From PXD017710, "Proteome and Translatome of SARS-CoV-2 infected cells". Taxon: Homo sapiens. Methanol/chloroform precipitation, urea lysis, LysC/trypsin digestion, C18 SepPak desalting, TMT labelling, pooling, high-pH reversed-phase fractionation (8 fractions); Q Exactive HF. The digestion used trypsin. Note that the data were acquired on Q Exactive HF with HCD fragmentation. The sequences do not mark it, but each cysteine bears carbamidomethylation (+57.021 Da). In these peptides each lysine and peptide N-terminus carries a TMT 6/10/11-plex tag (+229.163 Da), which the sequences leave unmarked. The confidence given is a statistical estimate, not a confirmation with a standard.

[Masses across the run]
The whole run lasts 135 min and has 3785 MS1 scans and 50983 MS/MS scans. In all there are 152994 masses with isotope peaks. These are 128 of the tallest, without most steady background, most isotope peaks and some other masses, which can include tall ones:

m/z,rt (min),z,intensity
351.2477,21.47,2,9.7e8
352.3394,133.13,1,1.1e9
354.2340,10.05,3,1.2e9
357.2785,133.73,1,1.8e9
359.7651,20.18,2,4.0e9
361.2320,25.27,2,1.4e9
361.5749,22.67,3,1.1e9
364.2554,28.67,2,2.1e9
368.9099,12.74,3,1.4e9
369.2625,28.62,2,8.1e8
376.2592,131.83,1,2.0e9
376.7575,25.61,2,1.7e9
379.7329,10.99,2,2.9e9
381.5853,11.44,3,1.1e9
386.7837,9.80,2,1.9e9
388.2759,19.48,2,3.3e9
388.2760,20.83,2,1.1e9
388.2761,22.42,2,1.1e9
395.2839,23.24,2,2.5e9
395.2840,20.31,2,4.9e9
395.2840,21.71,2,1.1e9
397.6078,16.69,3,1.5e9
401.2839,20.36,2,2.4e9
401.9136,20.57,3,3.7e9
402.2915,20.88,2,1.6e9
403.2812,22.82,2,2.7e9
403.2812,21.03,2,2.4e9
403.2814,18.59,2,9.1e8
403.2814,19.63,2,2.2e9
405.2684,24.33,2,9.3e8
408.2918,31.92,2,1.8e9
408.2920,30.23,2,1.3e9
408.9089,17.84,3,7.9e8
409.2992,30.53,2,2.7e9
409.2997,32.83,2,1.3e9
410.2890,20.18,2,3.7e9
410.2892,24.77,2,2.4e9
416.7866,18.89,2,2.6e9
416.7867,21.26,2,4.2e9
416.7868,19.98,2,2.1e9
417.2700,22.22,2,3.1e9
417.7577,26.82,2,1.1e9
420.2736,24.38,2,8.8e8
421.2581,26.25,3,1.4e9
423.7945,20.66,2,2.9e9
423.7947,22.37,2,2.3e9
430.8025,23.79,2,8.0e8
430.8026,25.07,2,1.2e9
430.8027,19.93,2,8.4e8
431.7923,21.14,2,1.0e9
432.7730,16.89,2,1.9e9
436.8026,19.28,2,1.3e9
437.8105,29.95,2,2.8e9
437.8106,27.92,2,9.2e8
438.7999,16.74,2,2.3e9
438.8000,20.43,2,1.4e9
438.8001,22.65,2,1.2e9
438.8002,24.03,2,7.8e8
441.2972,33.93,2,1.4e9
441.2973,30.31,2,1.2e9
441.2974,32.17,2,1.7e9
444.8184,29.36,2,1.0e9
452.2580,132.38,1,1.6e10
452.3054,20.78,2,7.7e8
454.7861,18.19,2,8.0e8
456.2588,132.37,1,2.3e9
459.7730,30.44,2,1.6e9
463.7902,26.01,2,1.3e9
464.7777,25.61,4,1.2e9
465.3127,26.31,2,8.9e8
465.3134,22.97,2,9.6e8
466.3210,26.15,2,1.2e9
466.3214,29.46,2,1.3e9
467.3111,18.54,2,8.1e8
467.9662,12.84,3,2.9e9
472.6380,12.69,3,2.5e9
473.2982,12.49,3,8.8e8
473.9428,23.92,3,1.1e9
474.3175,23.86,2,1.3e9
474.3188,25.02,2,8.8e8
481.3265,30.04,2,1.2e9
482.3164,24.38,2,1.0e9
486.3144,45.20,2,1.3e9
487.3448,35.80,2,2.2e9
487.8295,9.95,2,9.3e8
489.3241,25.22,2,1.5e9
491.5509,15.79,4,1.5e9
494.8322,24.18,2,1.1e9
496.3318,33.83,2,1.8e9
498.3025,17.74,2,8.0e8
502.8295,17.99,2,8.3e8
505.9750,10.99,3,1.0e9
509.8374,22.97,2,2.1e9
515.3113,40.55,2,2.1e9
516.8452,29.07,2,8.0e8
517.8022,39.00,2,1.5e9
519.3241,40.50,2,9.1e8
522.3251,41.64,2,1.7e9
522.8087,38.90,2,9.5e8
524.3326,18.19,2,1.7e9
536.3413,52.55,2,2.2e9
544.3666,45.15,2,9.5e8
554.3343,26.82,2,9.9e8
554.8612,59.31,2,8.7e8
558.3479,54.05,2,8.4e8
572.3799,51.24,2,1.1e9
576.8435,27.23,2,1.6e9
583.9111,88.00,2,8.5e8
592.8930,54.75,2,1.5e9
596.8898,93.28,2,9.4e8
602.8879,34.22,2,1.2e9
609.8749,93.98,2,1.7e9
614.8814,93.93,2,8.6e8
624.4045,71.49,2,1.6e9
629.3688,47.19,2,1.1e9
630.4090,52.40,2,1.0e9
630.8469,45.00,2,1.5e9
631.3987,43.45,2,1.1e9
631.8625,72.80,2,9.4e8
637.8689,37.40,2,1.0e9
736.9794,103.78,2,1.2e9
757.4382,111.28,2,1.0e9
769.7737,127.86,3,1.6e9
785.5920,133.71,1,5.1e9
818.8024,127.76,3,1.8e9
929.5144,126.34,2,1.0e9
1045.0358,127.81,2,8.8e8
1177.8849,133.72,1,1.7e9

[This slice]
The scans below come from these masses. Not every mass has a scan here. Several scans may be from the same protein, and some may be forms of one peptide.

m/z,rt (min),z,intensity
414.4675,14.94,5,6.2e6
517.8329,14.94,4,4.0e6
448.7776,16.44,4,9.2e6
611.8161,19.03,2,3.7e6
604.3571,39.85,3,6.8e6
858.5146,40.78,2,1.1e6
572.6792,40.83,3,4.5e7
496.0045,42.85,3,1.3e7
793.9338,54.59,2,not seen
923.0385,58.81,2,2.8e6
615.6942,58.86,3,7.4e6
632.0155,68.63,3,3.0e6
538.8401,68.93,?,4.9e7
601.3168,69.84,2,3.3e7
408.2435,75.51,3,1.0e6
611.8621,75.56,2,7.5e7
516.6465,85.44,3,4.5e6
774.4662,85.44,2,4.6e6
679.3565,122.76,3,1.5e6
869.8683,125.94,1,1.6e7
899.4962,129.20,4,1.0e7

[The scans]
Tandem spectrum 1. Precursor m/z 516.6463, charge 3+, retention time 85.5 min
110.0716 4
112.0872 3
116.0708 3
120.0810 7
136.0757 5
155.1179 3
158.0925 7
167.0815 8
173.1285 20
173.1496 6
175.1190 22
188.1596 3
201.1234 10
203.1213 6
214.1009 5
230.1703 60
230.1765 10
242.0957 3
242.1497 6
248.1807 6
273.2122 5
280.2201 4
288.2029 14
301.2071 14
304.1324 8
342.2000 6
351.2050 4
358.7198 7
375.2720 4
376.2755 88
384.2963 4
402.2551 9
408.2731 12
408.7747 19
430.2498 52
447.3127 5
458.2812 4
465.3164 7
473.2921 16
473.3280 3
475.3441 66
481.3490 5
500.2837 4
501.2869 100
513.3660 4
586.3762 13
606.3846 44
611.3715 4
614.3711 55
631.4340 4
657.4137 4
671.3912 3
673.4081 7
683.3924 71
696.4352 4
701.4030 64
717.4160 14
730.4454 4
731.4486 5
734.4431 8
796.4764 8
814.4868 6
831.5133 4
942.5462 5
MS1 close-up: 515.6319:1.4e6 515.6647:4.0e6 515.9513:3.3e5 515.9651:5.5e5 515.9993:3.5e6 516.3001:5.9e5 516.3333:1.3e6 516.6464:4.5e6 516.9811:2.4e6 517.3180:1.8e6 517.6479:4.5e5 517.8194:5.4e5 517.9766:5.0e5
Annotation: 173.1285: IS-CO internal; 201.1234: IS internal; 230.1703: tag ion; 242.1497: LQ internal; 273.2122: a1; 301.2071: b1; 376.2755: y1; 402.2551: a2; 430.2498: b2; 473.2921: a3; 475.3441: y2; 501.2869: b3; 586.3762: a4; 606.3846: y3; 614.3711: b4; 673.4081: a5; 683.3924: b5-H2O; 701.4030: b5; 717.4160: y4-NH3; 734.4431: y4; 796.4764: b6-H2O; 814.4868: b6; 942.5462: b7
Best candidate: AEAISLQMVK
Chance of being right: 0.99
From: TBC1 domain family member 15 (TBC1D15, Q8TC07)

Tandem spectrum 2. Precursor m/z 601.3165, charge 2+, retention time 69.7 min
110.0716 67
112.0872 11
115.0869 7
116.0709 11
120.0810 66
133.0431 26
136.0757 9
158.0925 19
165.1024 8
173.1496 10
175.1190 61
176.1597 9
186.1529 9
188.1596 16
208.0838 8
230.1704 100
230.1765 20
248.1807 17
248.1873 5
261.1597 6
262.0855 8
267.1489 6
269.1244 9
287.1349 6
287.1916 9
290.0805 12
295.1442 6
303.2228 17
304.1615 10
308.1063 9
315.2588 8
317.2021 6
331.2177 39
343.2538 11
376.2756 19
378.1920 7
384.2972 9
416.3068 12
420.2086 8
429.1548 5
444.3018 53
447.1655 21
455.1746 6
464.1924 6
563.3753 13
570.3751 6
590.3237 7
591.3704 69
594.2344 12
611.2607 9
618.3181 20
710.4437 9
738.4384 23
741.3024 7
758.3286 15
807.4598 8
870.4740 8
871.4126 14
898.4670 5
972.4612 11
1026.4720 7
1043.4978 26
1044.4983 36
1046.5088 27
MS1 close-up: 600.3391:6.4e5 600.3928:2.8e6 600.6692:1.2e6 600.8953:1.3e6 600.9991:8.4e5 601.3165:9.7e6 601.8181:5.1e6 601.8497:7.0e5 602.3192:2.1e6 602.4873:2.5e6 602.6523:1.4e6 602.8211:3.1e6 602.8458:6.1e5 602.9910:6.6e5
Annotation: 112.0872: immonium R-NH3; 120.0810: immonium F; 133.0431: immonium C(cam); 158.0925: y1-NH3; 175.1190: y1; 230.1704: tag ion; 261.1597: IF internal; 262.0855: CE-CO internal; 267.1489: FF-CO internal; 287.1349: y2-NH3; 290.0805: CE internal; 295.1442: FF internal; 303.2228: a1; 304.1615: y2; 308.1063: FC internal; 331.2177: b1; 416.3068: a2; 444.3018: b2; 447.1655: y3-NH3; 455.1746: FFC internal; 464.1924: y3; 563.3753: a3; 591.3704: b3; 594.2344: y4-NH3; 611.2607: y4; 710.4437: a4; 738.4384: b4; 741.3024: y5-NH3; 758.3286: y5; 870.4740: a5; 871.4126: y6; 898.4670: b5
Best candidate: TIFFCER
Chance of being right: 0.99
From: Cadherin-1 (CDH1, P12830)

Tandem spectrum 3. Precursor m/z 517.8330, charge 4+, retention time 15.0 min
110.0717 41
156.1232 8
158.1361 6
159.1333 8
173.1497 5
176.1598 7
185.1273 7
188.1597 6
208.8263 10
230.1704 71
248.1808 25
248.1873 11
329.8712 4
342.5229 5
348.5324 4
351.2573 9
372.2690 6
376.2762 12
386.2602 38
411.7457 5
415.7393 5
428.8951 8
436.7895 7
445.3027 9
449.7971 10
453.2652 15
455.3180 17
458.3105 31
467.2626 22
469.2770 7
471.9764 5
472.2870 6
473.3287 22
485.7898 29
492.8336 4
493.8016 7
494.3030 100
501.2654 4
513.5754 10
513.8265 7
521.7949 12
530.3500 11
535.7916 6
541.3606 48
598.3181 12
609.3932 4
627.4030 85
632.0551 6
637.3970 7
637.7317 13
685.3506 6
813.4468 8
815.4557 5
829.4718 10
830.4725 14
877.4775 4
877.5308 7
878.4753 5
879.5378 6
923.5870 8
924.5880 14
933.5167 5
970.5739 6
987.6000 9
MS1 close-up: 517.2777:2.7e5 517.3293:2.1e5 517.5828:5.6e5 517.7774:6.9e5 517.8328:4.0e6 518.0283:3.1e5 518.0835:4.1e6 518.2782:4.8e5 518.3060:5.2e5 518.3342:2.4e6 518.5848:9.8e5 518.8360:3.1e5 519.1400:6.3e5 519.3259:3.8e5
Annotation: 230.1704: tag ion; 329.8712: b4+++; 372.2690: b2++; 376.2762: y1; 436.7895: b3++; 455.3180: y2-H2O; 473.3287: y2; 485.7898: b4-NH3++; 492.8336: y5++; 494.3030: b4++; 513.5754: parent-NH3++++; 513.8265: parent-NH3++++ isotope; 530.3500: y3; 541.3606: y6++; 609.3932: y4-H2O; 627.4030: y4; 970.5739: b4-NH3; 987.6000: b4
Best candidate: KREDPKPGPK
Chance of being right: 0.99
From: Protein PRRC2C (PRRC2C, Q9Y520)

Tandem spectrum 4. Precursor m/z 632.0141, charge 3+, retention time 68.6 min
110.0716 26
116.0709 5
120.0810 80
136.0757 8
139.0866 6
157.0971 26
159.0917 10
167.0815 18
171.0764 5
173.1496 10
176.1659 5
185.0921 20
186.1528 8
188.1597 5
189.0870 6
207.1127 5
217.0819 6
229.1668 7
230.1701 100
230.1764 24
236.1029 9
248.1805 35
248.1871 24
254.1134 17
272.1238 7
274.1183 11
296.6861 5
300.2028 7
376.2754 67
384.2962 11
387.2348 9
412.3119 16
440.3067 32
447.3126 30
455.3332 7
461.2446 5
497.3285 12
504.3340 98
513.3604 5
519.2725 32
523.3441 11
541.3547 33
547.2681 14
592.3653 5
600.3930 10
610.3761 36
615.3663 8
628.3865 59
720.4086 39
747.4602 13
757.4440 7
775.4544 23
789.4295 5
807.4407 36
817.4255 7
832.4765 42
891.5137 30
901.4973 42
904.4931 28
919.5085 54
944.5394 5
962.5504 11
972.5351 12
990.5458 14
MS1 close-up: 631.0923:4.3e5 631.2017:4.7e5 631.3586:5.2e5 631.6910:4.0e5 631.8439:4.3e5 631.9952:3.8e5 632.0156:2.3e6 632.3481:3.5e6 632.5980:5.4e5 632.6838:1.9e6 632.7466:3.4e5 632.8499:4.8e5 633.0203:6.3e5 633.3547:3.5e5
Annotation: 120.0810: immonium F; 157.0971: PS-CO internal; 167.0815: PS-H2O internal; 171.0764: TS-H2O internal; 185.0921: PS internal; 189.0870: TS internal; 217.0819: SE internal; 230.1701: tag ion; 254.1134: PSS-H2O internal; 272.1238: PSS internal; 376.2754: y1; 412.3119: a2; 440.3067: b2; 447.3126: y2; 504.3340: y3; 513.3604: a3; 523.3441: b3-H2O; 541.3547: b3; 600.3930: a4; 610.3761: b4-H2O; 615.3663: y4-H2O; 628.3865: b4; 720.4086: y5; 747.4602: a5; 757.4440: b5-H2O; 775.4544: b5; 789.4295: y6-H2O; 807.4407: y6; 832.4765: b6; 891.5137: a7; 901.4973: b7-H2O; 904.4931: y7; 919.5085: b7; 962.5504: a8; 972.5351: b8-H2O; 990.5458: b8
Best candidate: PLTSFGSAPSSEGAK
Chance of being right: 0.99
From: Protein PRRC2C (PRRC2C, Q9Y520)

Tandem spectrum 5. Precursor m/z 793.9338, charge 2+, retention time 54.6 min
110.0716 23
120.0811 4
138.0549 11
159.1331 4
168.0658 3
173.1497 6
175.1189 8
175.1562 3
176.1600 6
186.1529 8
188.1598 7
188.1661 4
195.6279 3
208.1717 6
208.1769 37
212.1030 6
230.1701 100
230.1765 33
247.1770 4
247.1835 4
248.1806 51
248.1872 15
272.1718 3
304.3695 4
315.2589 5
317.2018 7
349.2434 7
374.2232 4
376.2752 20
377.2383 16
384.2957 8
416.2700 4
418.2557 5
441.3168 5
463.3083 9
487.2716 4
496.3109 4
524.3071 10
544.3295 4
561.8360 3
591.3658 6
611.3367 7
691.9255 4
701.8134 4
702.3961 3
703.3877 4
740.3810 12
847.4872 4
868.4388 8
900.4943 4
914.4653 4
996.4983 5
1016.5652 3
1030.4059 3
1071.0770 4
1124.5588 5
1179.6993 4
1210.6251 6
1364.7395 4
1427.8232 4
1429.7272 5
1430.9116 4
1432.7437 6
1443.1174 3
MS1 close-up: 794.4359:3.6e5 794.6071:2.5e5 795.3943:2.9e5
Annotation: 120.0811: immonium F; 230.1701: tag ion; 349.2434: a1; 376.2752: y1; 377.2383: b1; 463.3083: y2; 496.3109: a2; 524.3071: b2; 591.3658: y3; 611.3367: b3; 702.3961: y4-NH3; 740.3810: b4; 847.4872: y5; 868.4388: b5; 996.4983: b6; 1124.5588: b7; 1210.6251: y8
Best candidate: FFSEQQQSK
Chance of being right: 0.99
From: Protein PRRC2C (PRRC2C, Q9Y520)

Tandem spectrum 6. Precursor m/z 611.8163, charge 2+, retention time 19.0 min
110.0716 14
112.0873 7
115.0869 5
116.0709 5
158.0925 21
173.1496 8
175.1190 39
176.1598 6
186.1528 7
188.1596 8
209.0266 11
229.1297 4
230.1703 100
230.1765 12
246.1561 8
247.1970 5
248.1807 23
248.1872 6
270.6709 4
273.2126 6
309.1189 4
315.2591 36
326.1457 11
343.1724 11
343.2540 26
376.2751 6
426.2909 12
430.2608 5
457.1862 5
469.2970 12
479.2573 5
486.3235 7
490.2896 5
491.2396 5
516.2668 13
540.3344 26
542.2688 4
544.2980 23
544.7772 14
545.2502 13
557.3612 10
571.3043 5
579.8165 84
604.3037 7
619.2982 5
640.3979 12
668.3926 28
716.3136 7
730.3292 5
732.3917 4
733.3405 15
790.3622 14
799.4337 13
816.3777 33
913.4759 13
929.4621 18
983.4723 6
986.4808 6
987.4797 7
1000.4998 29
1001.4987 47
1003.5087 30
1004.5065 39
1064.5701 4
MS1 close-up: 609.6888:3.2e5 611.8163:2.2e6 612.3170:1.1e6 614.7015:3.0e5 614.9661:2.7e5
Annotation: 112.0873: immonium R-NH3; 158.0925: y1-NH3; 175.1190: y1; 229.1297: y2-NH3; 230.1703: tag ion; 246.1561: y2; 315.2591: a1; 343.1724: y3-NH3; 343.2540: b1; 426.2909: b2-CH4SO; 490.2896: b2; 491.2396: y4; 540.3344: b3-CH4SO; 579.8165: parent-CH4SO++; 619.2982: y5; 668.3926: b4-CH4SO; 716.3136: y6-NH3; 732.3917: b4; 733.3405: y6; 799.4337: b5-CH4SO; 816.3777: y7-CH4SO; 913.4759: b6-CH4SO
Best candidate: LM[Oxidation]NQMNAR
Chance of being right: 0.99
From: Hydroxysteroid dehydrogenase-like protein 2 (HSDL2, Q6YN16)

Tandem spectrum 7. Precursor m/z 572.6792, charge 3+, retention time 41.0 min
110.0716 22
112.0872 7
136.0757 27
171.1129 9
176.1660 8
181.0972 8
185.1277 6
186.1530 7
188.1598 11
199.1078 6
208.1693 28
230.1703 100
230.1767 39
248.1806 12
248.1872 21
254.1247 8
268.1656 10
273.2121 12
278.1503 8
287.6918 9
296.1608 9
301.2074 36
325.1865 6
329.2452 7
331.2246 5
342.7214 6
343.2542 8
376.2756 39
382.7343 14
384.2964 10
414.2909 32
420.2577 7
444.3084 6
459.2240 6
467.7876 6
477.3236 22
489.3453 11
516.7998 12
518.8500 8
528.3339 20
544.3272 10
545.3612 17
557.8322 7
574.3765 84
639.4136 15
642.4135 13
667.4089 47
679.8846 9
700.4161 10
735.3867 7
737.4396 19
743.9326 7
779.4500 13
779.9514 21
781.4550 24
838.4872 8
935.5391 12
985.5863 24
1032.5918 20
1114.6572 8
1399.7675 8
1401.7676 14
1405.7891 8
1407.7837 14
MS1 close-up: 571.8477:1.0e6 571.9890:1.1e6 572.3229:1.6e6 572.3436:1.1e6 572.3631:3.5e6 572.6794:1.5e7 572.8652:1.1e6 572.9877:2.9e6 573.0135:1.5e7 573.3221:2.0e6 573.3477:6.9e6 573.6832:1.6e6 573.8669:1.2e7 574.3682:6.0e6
Annotation: 112.0872: immonium R-NH3; 136.0757: immonium Y; 171.1129: PT-CO internal; 181.0972: PT-H2O internal; 199.1078: PT internal; 230.1703: tag ion; 273.2121: a1; 278.1503: PPT-H2O internal; 287.6918: y3++; 296.1608: PPT internal; 301.2074: b1; 342.7214: b4++; 376.2756: y1; 382.7343: b5-NH3++; 414.2909: b2; 459.2240: PPTY internal; 477.3236: y2; 516.7998: y7++; 528.3339: b3; 574.3765: y3; 667.4089: b4-NH3; 737.4396: y4; 838.4872: y5; 935.5391: y6; 1032.5918: y7
Best candidate: ALNRPPTYPTK
Chance of being right: 0.99
From: Eukaryotic translation initiation factor 5 (EIF5, P55010)

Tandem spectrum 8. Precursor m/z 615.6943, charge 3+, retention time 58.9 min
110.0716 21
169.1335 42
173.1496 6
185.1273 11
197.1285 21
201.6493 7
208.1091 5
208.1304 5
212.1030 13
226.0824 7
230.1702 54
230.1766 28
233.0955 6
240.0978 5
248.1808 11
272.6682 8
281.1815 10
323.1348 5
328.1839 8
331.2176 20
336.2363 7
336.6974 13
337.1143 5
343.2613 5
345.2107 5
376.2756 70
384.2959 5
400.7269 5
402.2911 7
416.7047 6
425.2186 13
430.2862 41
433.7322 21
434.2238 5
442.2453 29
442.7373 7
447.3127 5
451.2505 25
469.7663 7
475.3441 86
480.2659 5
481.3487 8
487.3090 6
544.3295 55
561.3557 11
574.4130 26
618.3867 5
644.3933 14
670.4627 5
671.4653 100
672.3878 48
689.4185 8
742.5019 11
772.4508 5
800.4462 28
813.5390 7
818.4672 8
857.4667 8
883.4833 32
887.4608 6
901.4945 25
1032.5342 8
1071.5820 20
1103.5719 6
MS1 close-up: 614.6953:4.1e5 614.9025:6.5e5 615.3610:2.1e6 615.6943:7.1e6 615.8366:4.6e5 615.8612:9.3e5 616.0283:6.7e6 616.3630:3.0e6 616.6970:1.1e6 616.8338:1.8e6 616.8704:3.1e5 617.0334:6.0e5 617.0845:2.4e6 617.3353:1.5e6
Annotation: 169.1335: PV-CO internal; 197.1285: PV internal; 230.1702: tag ion; 233.0955: TM internal; 331.2176: b1; 336.2363: y4++; 376.2756: y1; 402.2911: a2; 430.2862: b2; 475.3441: y2; 544.3295: b3; 574.4130: y3; 644.3933: a4; 671.4653: y4; 672.3878: b4; 742.5019: y5; 772.4508: a5; 800.4462: b5; 813.5390: y6; 883.4833: b6-H2O; 901.4945: b6; 1032.5342: b7; 1103.5719: b8
Best candidate: TVNQQTMAAPVVK
Chance of being right: 0.99
From: Protein PRRC2C (PRRC2C, Q9Y520)

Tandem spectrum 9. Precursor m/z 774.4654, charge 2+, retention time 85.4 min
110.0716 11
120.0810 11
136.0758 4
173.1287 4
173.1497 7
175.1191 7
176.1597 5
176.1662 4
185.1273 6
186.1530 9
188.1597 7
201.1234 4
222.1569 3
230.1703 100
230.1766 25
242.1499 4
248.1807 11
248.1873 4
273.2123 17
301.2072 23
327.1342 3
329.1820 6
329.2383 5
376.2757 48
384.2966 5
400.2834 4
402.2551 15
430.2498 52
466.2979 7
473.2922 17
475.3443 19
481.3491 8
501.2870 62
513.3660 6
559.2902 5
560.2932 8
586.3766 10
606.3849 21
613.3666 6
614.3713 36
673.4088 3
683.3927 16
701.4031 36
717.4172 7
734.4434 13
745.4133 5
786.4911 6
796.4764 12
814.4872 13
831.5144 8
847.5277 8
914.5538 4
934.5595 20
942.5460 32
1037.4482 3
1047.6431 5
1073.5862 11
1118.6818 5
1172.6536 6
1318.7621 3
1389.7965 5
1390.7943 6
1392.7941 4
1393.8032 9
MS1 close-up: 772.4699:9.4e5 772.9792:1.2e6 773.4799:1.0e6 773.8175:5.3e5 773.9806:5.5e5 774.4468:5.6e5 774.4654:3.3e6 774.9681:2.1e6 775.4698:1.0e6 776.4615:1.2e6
The same neutral mass as scan 1, at another charge and at about the same time. The peaks in common include that scan's b4, b5, b6, b7, y1, y2, y3 and y4.
Annotation: 173.1287: IS-CO internal; 185.1273: AI internal; 201.1234: IS internal; 230.1703: tag ion; 242.1499: LQ internal; 273.2123: a1; 301.2072: b1; 329.1820: SLQ internal; 376.2757: y1; 402.2551: a2; 430.2498: b2; 473.2922: a3; 475.3443: y2; 501.2870: b3; 586.3766: a4; 606.3849: y3; 614.3713: b4; 673.4088: a5; 683.3927: b5-H2O; 701.4031: b5; 717.4172: y4-NH3; 734.4434: y4; 786.4911: a6; 796.4764: b6-H2O; 814.4872: b6; 847.5277: y5; 914.5538: a7; 934.5595: y6; 942.5460: b7; 1047.6431: y7; 1073.5862: b8; 1118.6818: y8; 1172.6536: b9
Best candidate: AEAISLQMVK
Chance of being right: 0.99
From: TBC1 domain family member 15 (TBC1D15, Q8TC07)

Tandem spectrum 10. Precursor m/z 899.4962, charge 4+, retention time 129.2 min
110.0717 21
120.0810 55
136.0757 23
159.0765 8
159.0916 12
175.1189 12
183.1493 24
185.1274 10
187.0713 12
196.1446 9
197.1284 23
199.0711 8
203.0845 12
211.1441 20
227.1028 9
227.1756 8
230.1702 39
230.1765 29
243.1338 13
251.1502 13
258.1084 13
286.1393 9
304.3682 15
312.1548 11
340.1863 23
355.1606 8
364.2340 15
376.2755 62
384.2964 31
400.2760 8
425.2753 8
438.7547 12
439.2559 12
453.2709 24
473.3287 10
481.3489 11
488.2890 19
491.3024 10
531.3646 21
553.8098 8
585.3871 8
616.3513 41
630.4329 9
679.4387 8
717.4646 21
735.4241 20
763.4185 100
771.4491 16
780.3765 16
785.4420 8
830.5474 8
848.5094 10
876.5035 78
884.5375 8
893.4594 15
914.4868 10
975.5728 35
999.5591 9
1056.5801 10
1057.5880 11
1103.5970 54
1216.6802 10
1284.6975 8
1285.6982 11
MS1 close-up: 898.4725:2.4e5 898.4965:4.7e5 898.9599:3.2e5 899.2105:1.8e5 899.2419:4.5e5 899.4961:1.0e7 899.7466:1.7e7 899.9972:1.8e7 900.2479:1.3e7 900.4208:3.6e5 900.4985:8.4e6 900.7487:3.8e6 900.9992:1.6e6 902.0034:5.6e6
Annotation: 110.0717: immonium H; 120.0810: immonium F; 159.0765: AD-CO internal; 183.1493: PL-CO internal; 187.0713: AD internal; 203.0845: MA internal; 211.1441: PL internal; 227.1028: EP internal; 227.1756: II internal; 230.1702: tag ion; 243.1338: LE internal; 251.1502: LH internal; 258.1084: AAD internal; 340.1863: EPL internal; 364.2340: ILH internal; 376.2755: y1; 400.2760: b2; 453.2709: PLEI internal; 491.3024: y2; 616.3513: b4; 679.4387: PLEIIL internal; 735.4241: a5; 763.4185: b5; 780.3765: y4; 848.5094: a6; 876.5035: b6; 893.4594: y5; 975.5728: b7; 1103.5970: y7; 1216.6802: y8
Best candidate: GISEFIVMAADAEPLEIILHLPLLCEDK
Chance of being right: 0.90
From: NHP2-like protein 1 (SNU13, P55769)

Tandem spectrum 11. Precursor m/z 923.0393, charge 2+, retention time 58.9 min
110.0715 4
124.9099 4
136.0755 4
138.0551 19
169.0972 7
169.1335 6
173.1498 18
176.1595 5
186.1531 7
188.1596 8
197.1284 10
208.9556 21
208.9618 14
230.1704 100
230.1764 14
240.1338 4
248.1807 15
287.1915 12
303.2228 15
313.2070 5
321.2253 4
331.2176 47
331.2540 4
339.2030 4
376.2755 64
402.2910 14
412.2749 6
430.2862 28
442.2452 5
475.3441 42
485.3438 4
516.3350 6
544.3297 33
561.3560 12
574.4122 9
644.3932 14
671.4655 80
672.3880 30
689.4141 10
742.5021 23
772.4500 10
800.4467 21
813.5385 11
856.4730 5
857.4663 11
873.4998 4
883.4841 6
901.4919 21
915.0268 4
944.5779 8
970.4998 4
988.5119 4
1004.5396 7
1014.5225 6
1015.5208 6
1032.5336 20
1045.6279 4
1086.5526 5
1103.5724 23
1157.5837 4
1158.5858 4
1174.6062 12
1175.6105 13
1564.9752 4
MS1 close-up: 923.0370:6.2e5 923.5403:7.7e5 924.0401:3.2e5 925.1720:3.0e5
Same neutral mass as scan 8, in a different charge state and at about the same time. Shared peaks include that scan's b7, b8, y1, y2, y3, y4, y5 and y6.
Annotation: 169.0972: AP internal; 169.1335: PV-CO internal; 197.1284: PV internal; 230.1704: tag ion; 240.1338: AAP internal; 303.2228: a1; 331.2176: b1; 339.2030: AAPV internal; 376.2755: y1; 402.2910: a2; 412.2749: b2-H2O; 430.2862: b2; 475.3441: y2; 516.3350: a3; 544.3297: b3; 574.4122: y3; 644.3932: a4; 671.4655: y4; 672.3880: b4; 742.5021: y5; 772.4500: a5; 800.4467: b5; 813.5385: y6; 873.4998: a6; 883.4841: b6-H2O; 901.4919: b6; 944.5779: y7; 1004.5396: a7; 1014.5225: b7-H2O; 1015.5208: b7-H2O isotope; 1032.5336: b7; 1045.6279: y8; 1086.5526: b8-NH3; 1103.5724: b8; 1157.5837: b9-NH3; 1158.5858: b9-NH3 isotope; 1174.6062: b9; 1175.6105: b9 isotope
Best candidate: TVNQQTMAAPVVK
Chance of being right: 0.99
From: Protein PRRC2C (PRRC2C, Q9Y520)

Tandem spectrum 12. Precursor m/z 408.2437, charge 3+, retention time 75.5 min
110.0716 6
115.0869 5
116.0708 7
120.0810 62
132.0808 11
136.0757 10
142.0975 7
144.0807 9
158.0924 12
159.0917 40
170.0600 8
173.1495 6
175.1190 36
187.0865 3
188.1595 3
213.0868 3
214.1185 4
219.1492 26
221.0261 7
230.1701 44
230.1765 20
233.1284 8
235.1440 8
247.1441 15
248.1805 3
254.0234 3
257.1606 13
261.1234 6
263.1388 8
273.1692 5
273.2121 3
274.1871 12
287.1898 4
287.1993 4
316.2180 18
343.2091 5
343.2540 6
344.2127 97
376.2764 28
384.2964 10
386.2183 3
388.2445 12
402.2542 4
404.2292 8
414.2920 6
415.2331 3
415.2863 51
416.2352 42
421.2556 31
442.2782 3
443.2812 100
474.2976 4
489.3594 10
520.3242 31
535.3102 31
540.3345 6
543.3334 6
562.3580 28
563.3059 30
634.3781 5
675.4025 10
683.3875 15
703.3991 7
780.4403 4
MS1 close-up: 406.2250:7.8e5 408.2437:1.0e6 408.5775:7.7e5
Annotation: 120.0810: immonium F; 136.0757: immonium Y; 158.0924: y1-NH3; 175.1190: y1; 219.1492: VF-CO internal; 230.1701: tag ion; 233.1284: PY-CO internal; 235.1440: YV-CO internal; 247.1441: VF internal; 257.1606: y2-NH3; 261.1234: PY internal; 263.1388: YV internal; 274.1871: y2; 316.2180: a1; 344.2127: b1; 404.2292: y3-NH3; 415.2863: a2; 421.2556: y3; 443.2812: b2; 520.3242: y4; 540.3345: b3; 675.4025: a4; 683.3875: y5; 703.3991: b4; 780.4403: y6
Best candidate: NVPYVFVR
Chance of being right: 0.99
From: NHP2-like protein 1 (SNU13, P55769)

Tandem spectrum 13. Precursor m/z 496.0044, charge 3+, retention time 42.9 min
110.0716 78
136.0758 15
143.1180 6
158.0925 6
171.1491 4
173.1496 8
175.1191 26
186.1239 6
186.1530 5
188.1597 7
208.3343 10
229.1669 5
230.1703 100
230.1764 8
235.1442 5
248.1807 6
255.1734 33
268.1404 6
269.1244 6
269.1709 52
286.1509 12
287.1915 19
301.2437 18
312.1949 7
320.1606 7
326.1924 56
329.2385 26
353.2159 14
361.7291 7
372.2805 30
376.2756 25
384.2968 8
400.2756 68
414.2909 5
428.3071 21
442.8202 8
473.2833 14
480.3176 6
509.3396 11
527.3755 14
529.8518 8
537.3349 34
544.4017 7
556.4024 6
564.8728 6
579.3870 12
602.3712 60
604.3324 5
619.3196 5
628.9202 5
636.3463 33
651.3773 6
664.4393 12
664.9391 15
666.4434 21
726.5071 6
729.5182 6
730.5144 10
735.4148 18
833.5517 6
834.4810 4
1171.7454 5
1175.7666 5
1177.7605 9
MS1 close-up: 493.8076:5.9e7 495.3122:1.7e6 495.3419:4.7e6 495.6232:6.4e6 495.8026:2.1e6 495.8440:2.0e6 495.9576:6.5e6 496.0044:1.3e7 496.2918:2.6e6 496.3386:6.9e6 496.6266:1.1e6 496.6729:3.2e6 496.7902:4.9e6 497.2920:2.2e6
Annotation: 230.1703: tag ion; 301.2437: a1; 329.2385: b1; 376.2756: y1; 428.3071: b2; 442.8202: b4++; 480.3176: y4++; 527.3755: b3; 529.8518: y5++; 579.3870: y6++; 602.3712: y3
Best candidate: VVVKPEK
Chance of being right: 0.99
From: Protein PRRC2C (PRRC2C, Q9Y520)

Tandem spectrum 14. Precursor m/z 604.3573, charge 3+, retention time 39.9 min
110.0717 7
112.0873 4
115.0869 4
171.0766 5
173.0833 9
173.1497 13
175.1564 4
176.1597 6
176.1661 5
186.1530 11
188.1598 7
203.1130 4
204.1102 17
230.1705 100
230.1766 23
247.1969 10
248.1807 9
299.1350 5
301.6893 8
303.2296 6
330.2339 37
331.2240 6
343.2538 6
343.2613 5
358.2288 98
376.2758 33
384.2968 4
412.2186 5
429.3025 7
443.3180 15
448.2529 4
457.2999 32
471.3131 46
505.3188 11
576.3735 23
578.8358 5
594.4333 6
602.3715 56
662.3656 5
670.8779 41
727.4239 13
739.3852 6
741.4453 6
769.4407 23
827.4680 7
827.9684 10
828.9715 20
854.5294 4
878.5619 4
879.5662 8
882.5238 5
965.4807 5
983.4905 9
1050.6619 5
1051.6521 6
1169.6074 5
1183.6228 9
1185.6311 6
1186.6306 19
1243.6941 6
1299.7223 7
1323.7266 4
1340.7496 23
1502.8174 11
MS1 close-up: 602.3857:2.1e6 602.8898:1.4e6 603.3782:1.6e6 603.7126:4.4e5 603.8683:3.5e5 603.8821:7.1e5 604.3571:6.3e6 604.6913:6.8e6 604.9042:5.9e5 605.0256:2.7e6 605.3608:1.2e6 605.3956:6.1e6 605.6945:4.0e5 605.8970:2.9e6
Annotation: 112.0873: immonium R-NH3; 230.1705: tag ion; 299.1350: PSGG internal; 301.6893: y3++; 330.2339: a1; 358.2288: b1; 376.2758: y1; 412.2186: PSGGL internal; 443.3180: a2; 471.3131: b2; 505.3188: y2; 578.8358: y9++; 602.3715: y3; 662.3656: y11-NH3++; 670.8779: y11++; 727.4239: y12++; 741.4453: y4-NH3; 769.4407: b6; 854.5294: a7; 882.5238: b7; 1243.6941: y10; 1323.7266: y11-NH3; 1340.7496: y11
Best candidate: QLPSGGLNGRPEK
Chance of being right: 0.99
From: Geranylgeranyl transferase type-2 subunit beta (RABGGTB, P53611)

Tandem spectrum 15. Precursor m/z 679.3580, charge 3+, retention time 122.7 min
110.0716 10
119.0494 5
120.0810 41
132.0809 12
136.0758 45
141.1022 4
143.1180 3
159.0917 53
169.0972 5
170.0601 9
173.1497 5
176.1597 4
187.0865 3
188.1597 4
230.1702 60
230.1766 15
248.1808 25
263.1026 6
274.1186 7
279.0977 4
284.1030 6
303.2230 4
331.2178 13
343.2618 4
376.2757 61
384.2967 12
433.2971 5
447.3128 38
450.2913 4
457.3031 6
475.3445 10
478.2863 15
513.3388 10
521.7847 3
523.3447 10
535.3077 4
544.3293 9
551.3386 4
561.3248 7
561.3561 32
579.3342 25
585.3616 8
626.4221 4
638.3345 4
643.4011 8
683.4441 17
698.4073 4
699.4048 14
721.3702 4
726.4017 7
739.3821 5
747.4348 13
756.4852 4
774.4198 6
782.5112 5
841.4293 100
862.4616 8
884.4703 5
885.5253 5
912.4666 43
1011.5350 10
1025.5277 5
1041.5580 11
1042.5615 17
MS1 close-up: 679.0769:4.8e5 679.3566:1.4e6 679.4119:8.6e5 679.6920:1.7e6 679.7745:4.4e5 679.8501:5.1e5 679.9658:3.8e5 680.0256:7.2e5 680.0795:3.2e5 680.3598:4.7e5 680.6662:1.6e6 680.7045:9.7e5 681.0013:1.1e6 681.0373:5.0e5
Annotation: 120.0810: immonium F; 136.0758: immonium Y; 159.0917: immonium W; 230.1702: tag ion; 263.1026: FD internal; 279.0977: YD internal; 303.2230: a1; 331.2178: b1; 376.2757: y1; 447.3128: y2; 450.2913: a2; 478.2863: b2; 544.3293: y3-NH3; 551.3386: a3; 561.3248: b3-H2O; 561.3561: y3; 579.3342: b3; 698.4073: a4; 726.4017: b4; 747.4348: y4; 841.4293: b5; 862.4616: y5; 884.4703: a6; 912.4666: b6; 1011.5350: b7; 1025.5277: y6
Best candidate: TFTFDAVYDWNAK
Chance of being right: 0.99
From: Kinesin-like protein KIF3B (KIF3B, O15066)

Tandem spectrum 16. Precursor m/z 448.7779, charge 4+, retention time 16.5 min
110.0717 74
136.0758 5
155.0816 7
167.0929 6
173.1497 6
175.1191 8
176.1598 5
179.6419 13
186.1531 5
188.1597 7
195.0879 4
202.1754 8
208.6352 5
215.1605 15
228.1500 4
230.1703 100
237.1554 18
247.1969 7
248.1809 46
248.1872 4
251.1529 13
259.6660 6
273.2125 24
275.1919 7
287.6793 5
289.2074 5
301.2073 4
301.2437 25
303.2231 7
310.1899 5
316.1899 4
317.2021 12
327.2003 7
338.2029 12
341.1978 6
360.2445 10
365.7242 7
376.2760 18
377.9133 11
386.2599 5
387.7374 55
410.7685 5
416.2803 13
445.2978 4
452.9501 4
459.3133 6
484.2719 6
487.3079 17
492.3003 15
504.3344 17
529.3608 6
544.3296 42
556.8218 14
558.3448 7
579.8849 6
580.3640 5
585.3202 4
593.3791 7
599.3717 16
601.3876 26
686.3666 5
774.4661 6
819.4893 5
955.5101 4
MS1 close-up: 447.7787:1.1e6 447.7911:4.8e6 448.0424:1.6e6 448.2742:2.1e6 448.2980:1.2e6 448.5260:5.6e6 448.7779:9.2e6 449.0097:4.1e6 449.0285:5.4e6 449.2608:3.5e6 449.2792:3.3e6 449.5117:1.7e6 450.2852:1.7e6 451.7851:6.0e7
Annotation: none
Best candidate: none found

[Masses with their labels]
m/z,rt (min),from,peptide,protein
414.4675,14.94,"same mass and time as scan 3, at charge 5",KREDPKPGPK,PRRC2C
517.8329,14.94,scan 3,KREDPKPGPK,PRRC2C
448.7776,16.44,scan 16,unknown,-
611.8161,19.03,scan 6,LM[Oxidation]NQMNAR,HSDL2
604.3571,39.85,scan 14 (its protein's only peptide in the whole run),QLPSGGLNGRPEK,RABGGTB (rests on one peptide)
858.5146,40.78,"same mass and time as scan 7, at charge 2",ALNRPPTYPTK,EIF5
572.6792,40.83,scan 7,ALNRPPTYPTK,EIF5
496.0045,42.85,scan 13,VVVKPEK,PRRC2C
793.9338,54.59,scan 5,FFSEQQQSK,PRRC2C
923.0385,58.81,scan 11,TVNQQTMAAPVVK,PRRC2C
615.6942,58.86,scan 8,TVNQQTMAAPVVK,PRRC2C
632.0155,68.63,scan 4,PLTSFGSAPSSEGAK,PRRC2C
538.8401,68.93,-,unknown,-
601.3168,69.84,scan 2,TIFFCER,CDH1
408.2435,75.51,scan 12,NVPYVFVR,SNU13
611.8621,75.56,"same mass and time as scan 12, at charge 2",NVPYVFVR,SNU13
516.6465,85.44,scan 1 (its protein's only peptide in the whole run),AEAISLQMVK,TBC1D15 (rests on one peptide)
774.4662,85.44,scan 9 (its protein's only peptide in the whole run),AEAISLQMVK,TBC1D15 (rests on one peptide)
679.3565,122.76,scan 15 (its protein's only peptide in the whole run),TFTFDAVYDWNAK,KIF3B (rests on one peptide)
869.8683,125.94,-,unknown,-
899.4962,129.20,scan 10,GISEFIVMAADAEPLEIILHLPLLCEDK,SNU13

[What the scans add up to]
- Scans 3, 4, 5, 8, 11 and 13: 5 peptides of Protein PRRC2C (PRRC2C, Q9Y520). These scans cover residues 1046-1052, 1121-1133, 1628-1637, 2026-2040 and 2824-2832 of its 2896 residues.
- Scans 10 and 12: 2 peptides of NHP2-like protein 1 (SNU13, P55769). These scans cover residues 49-84 of its 128 residues.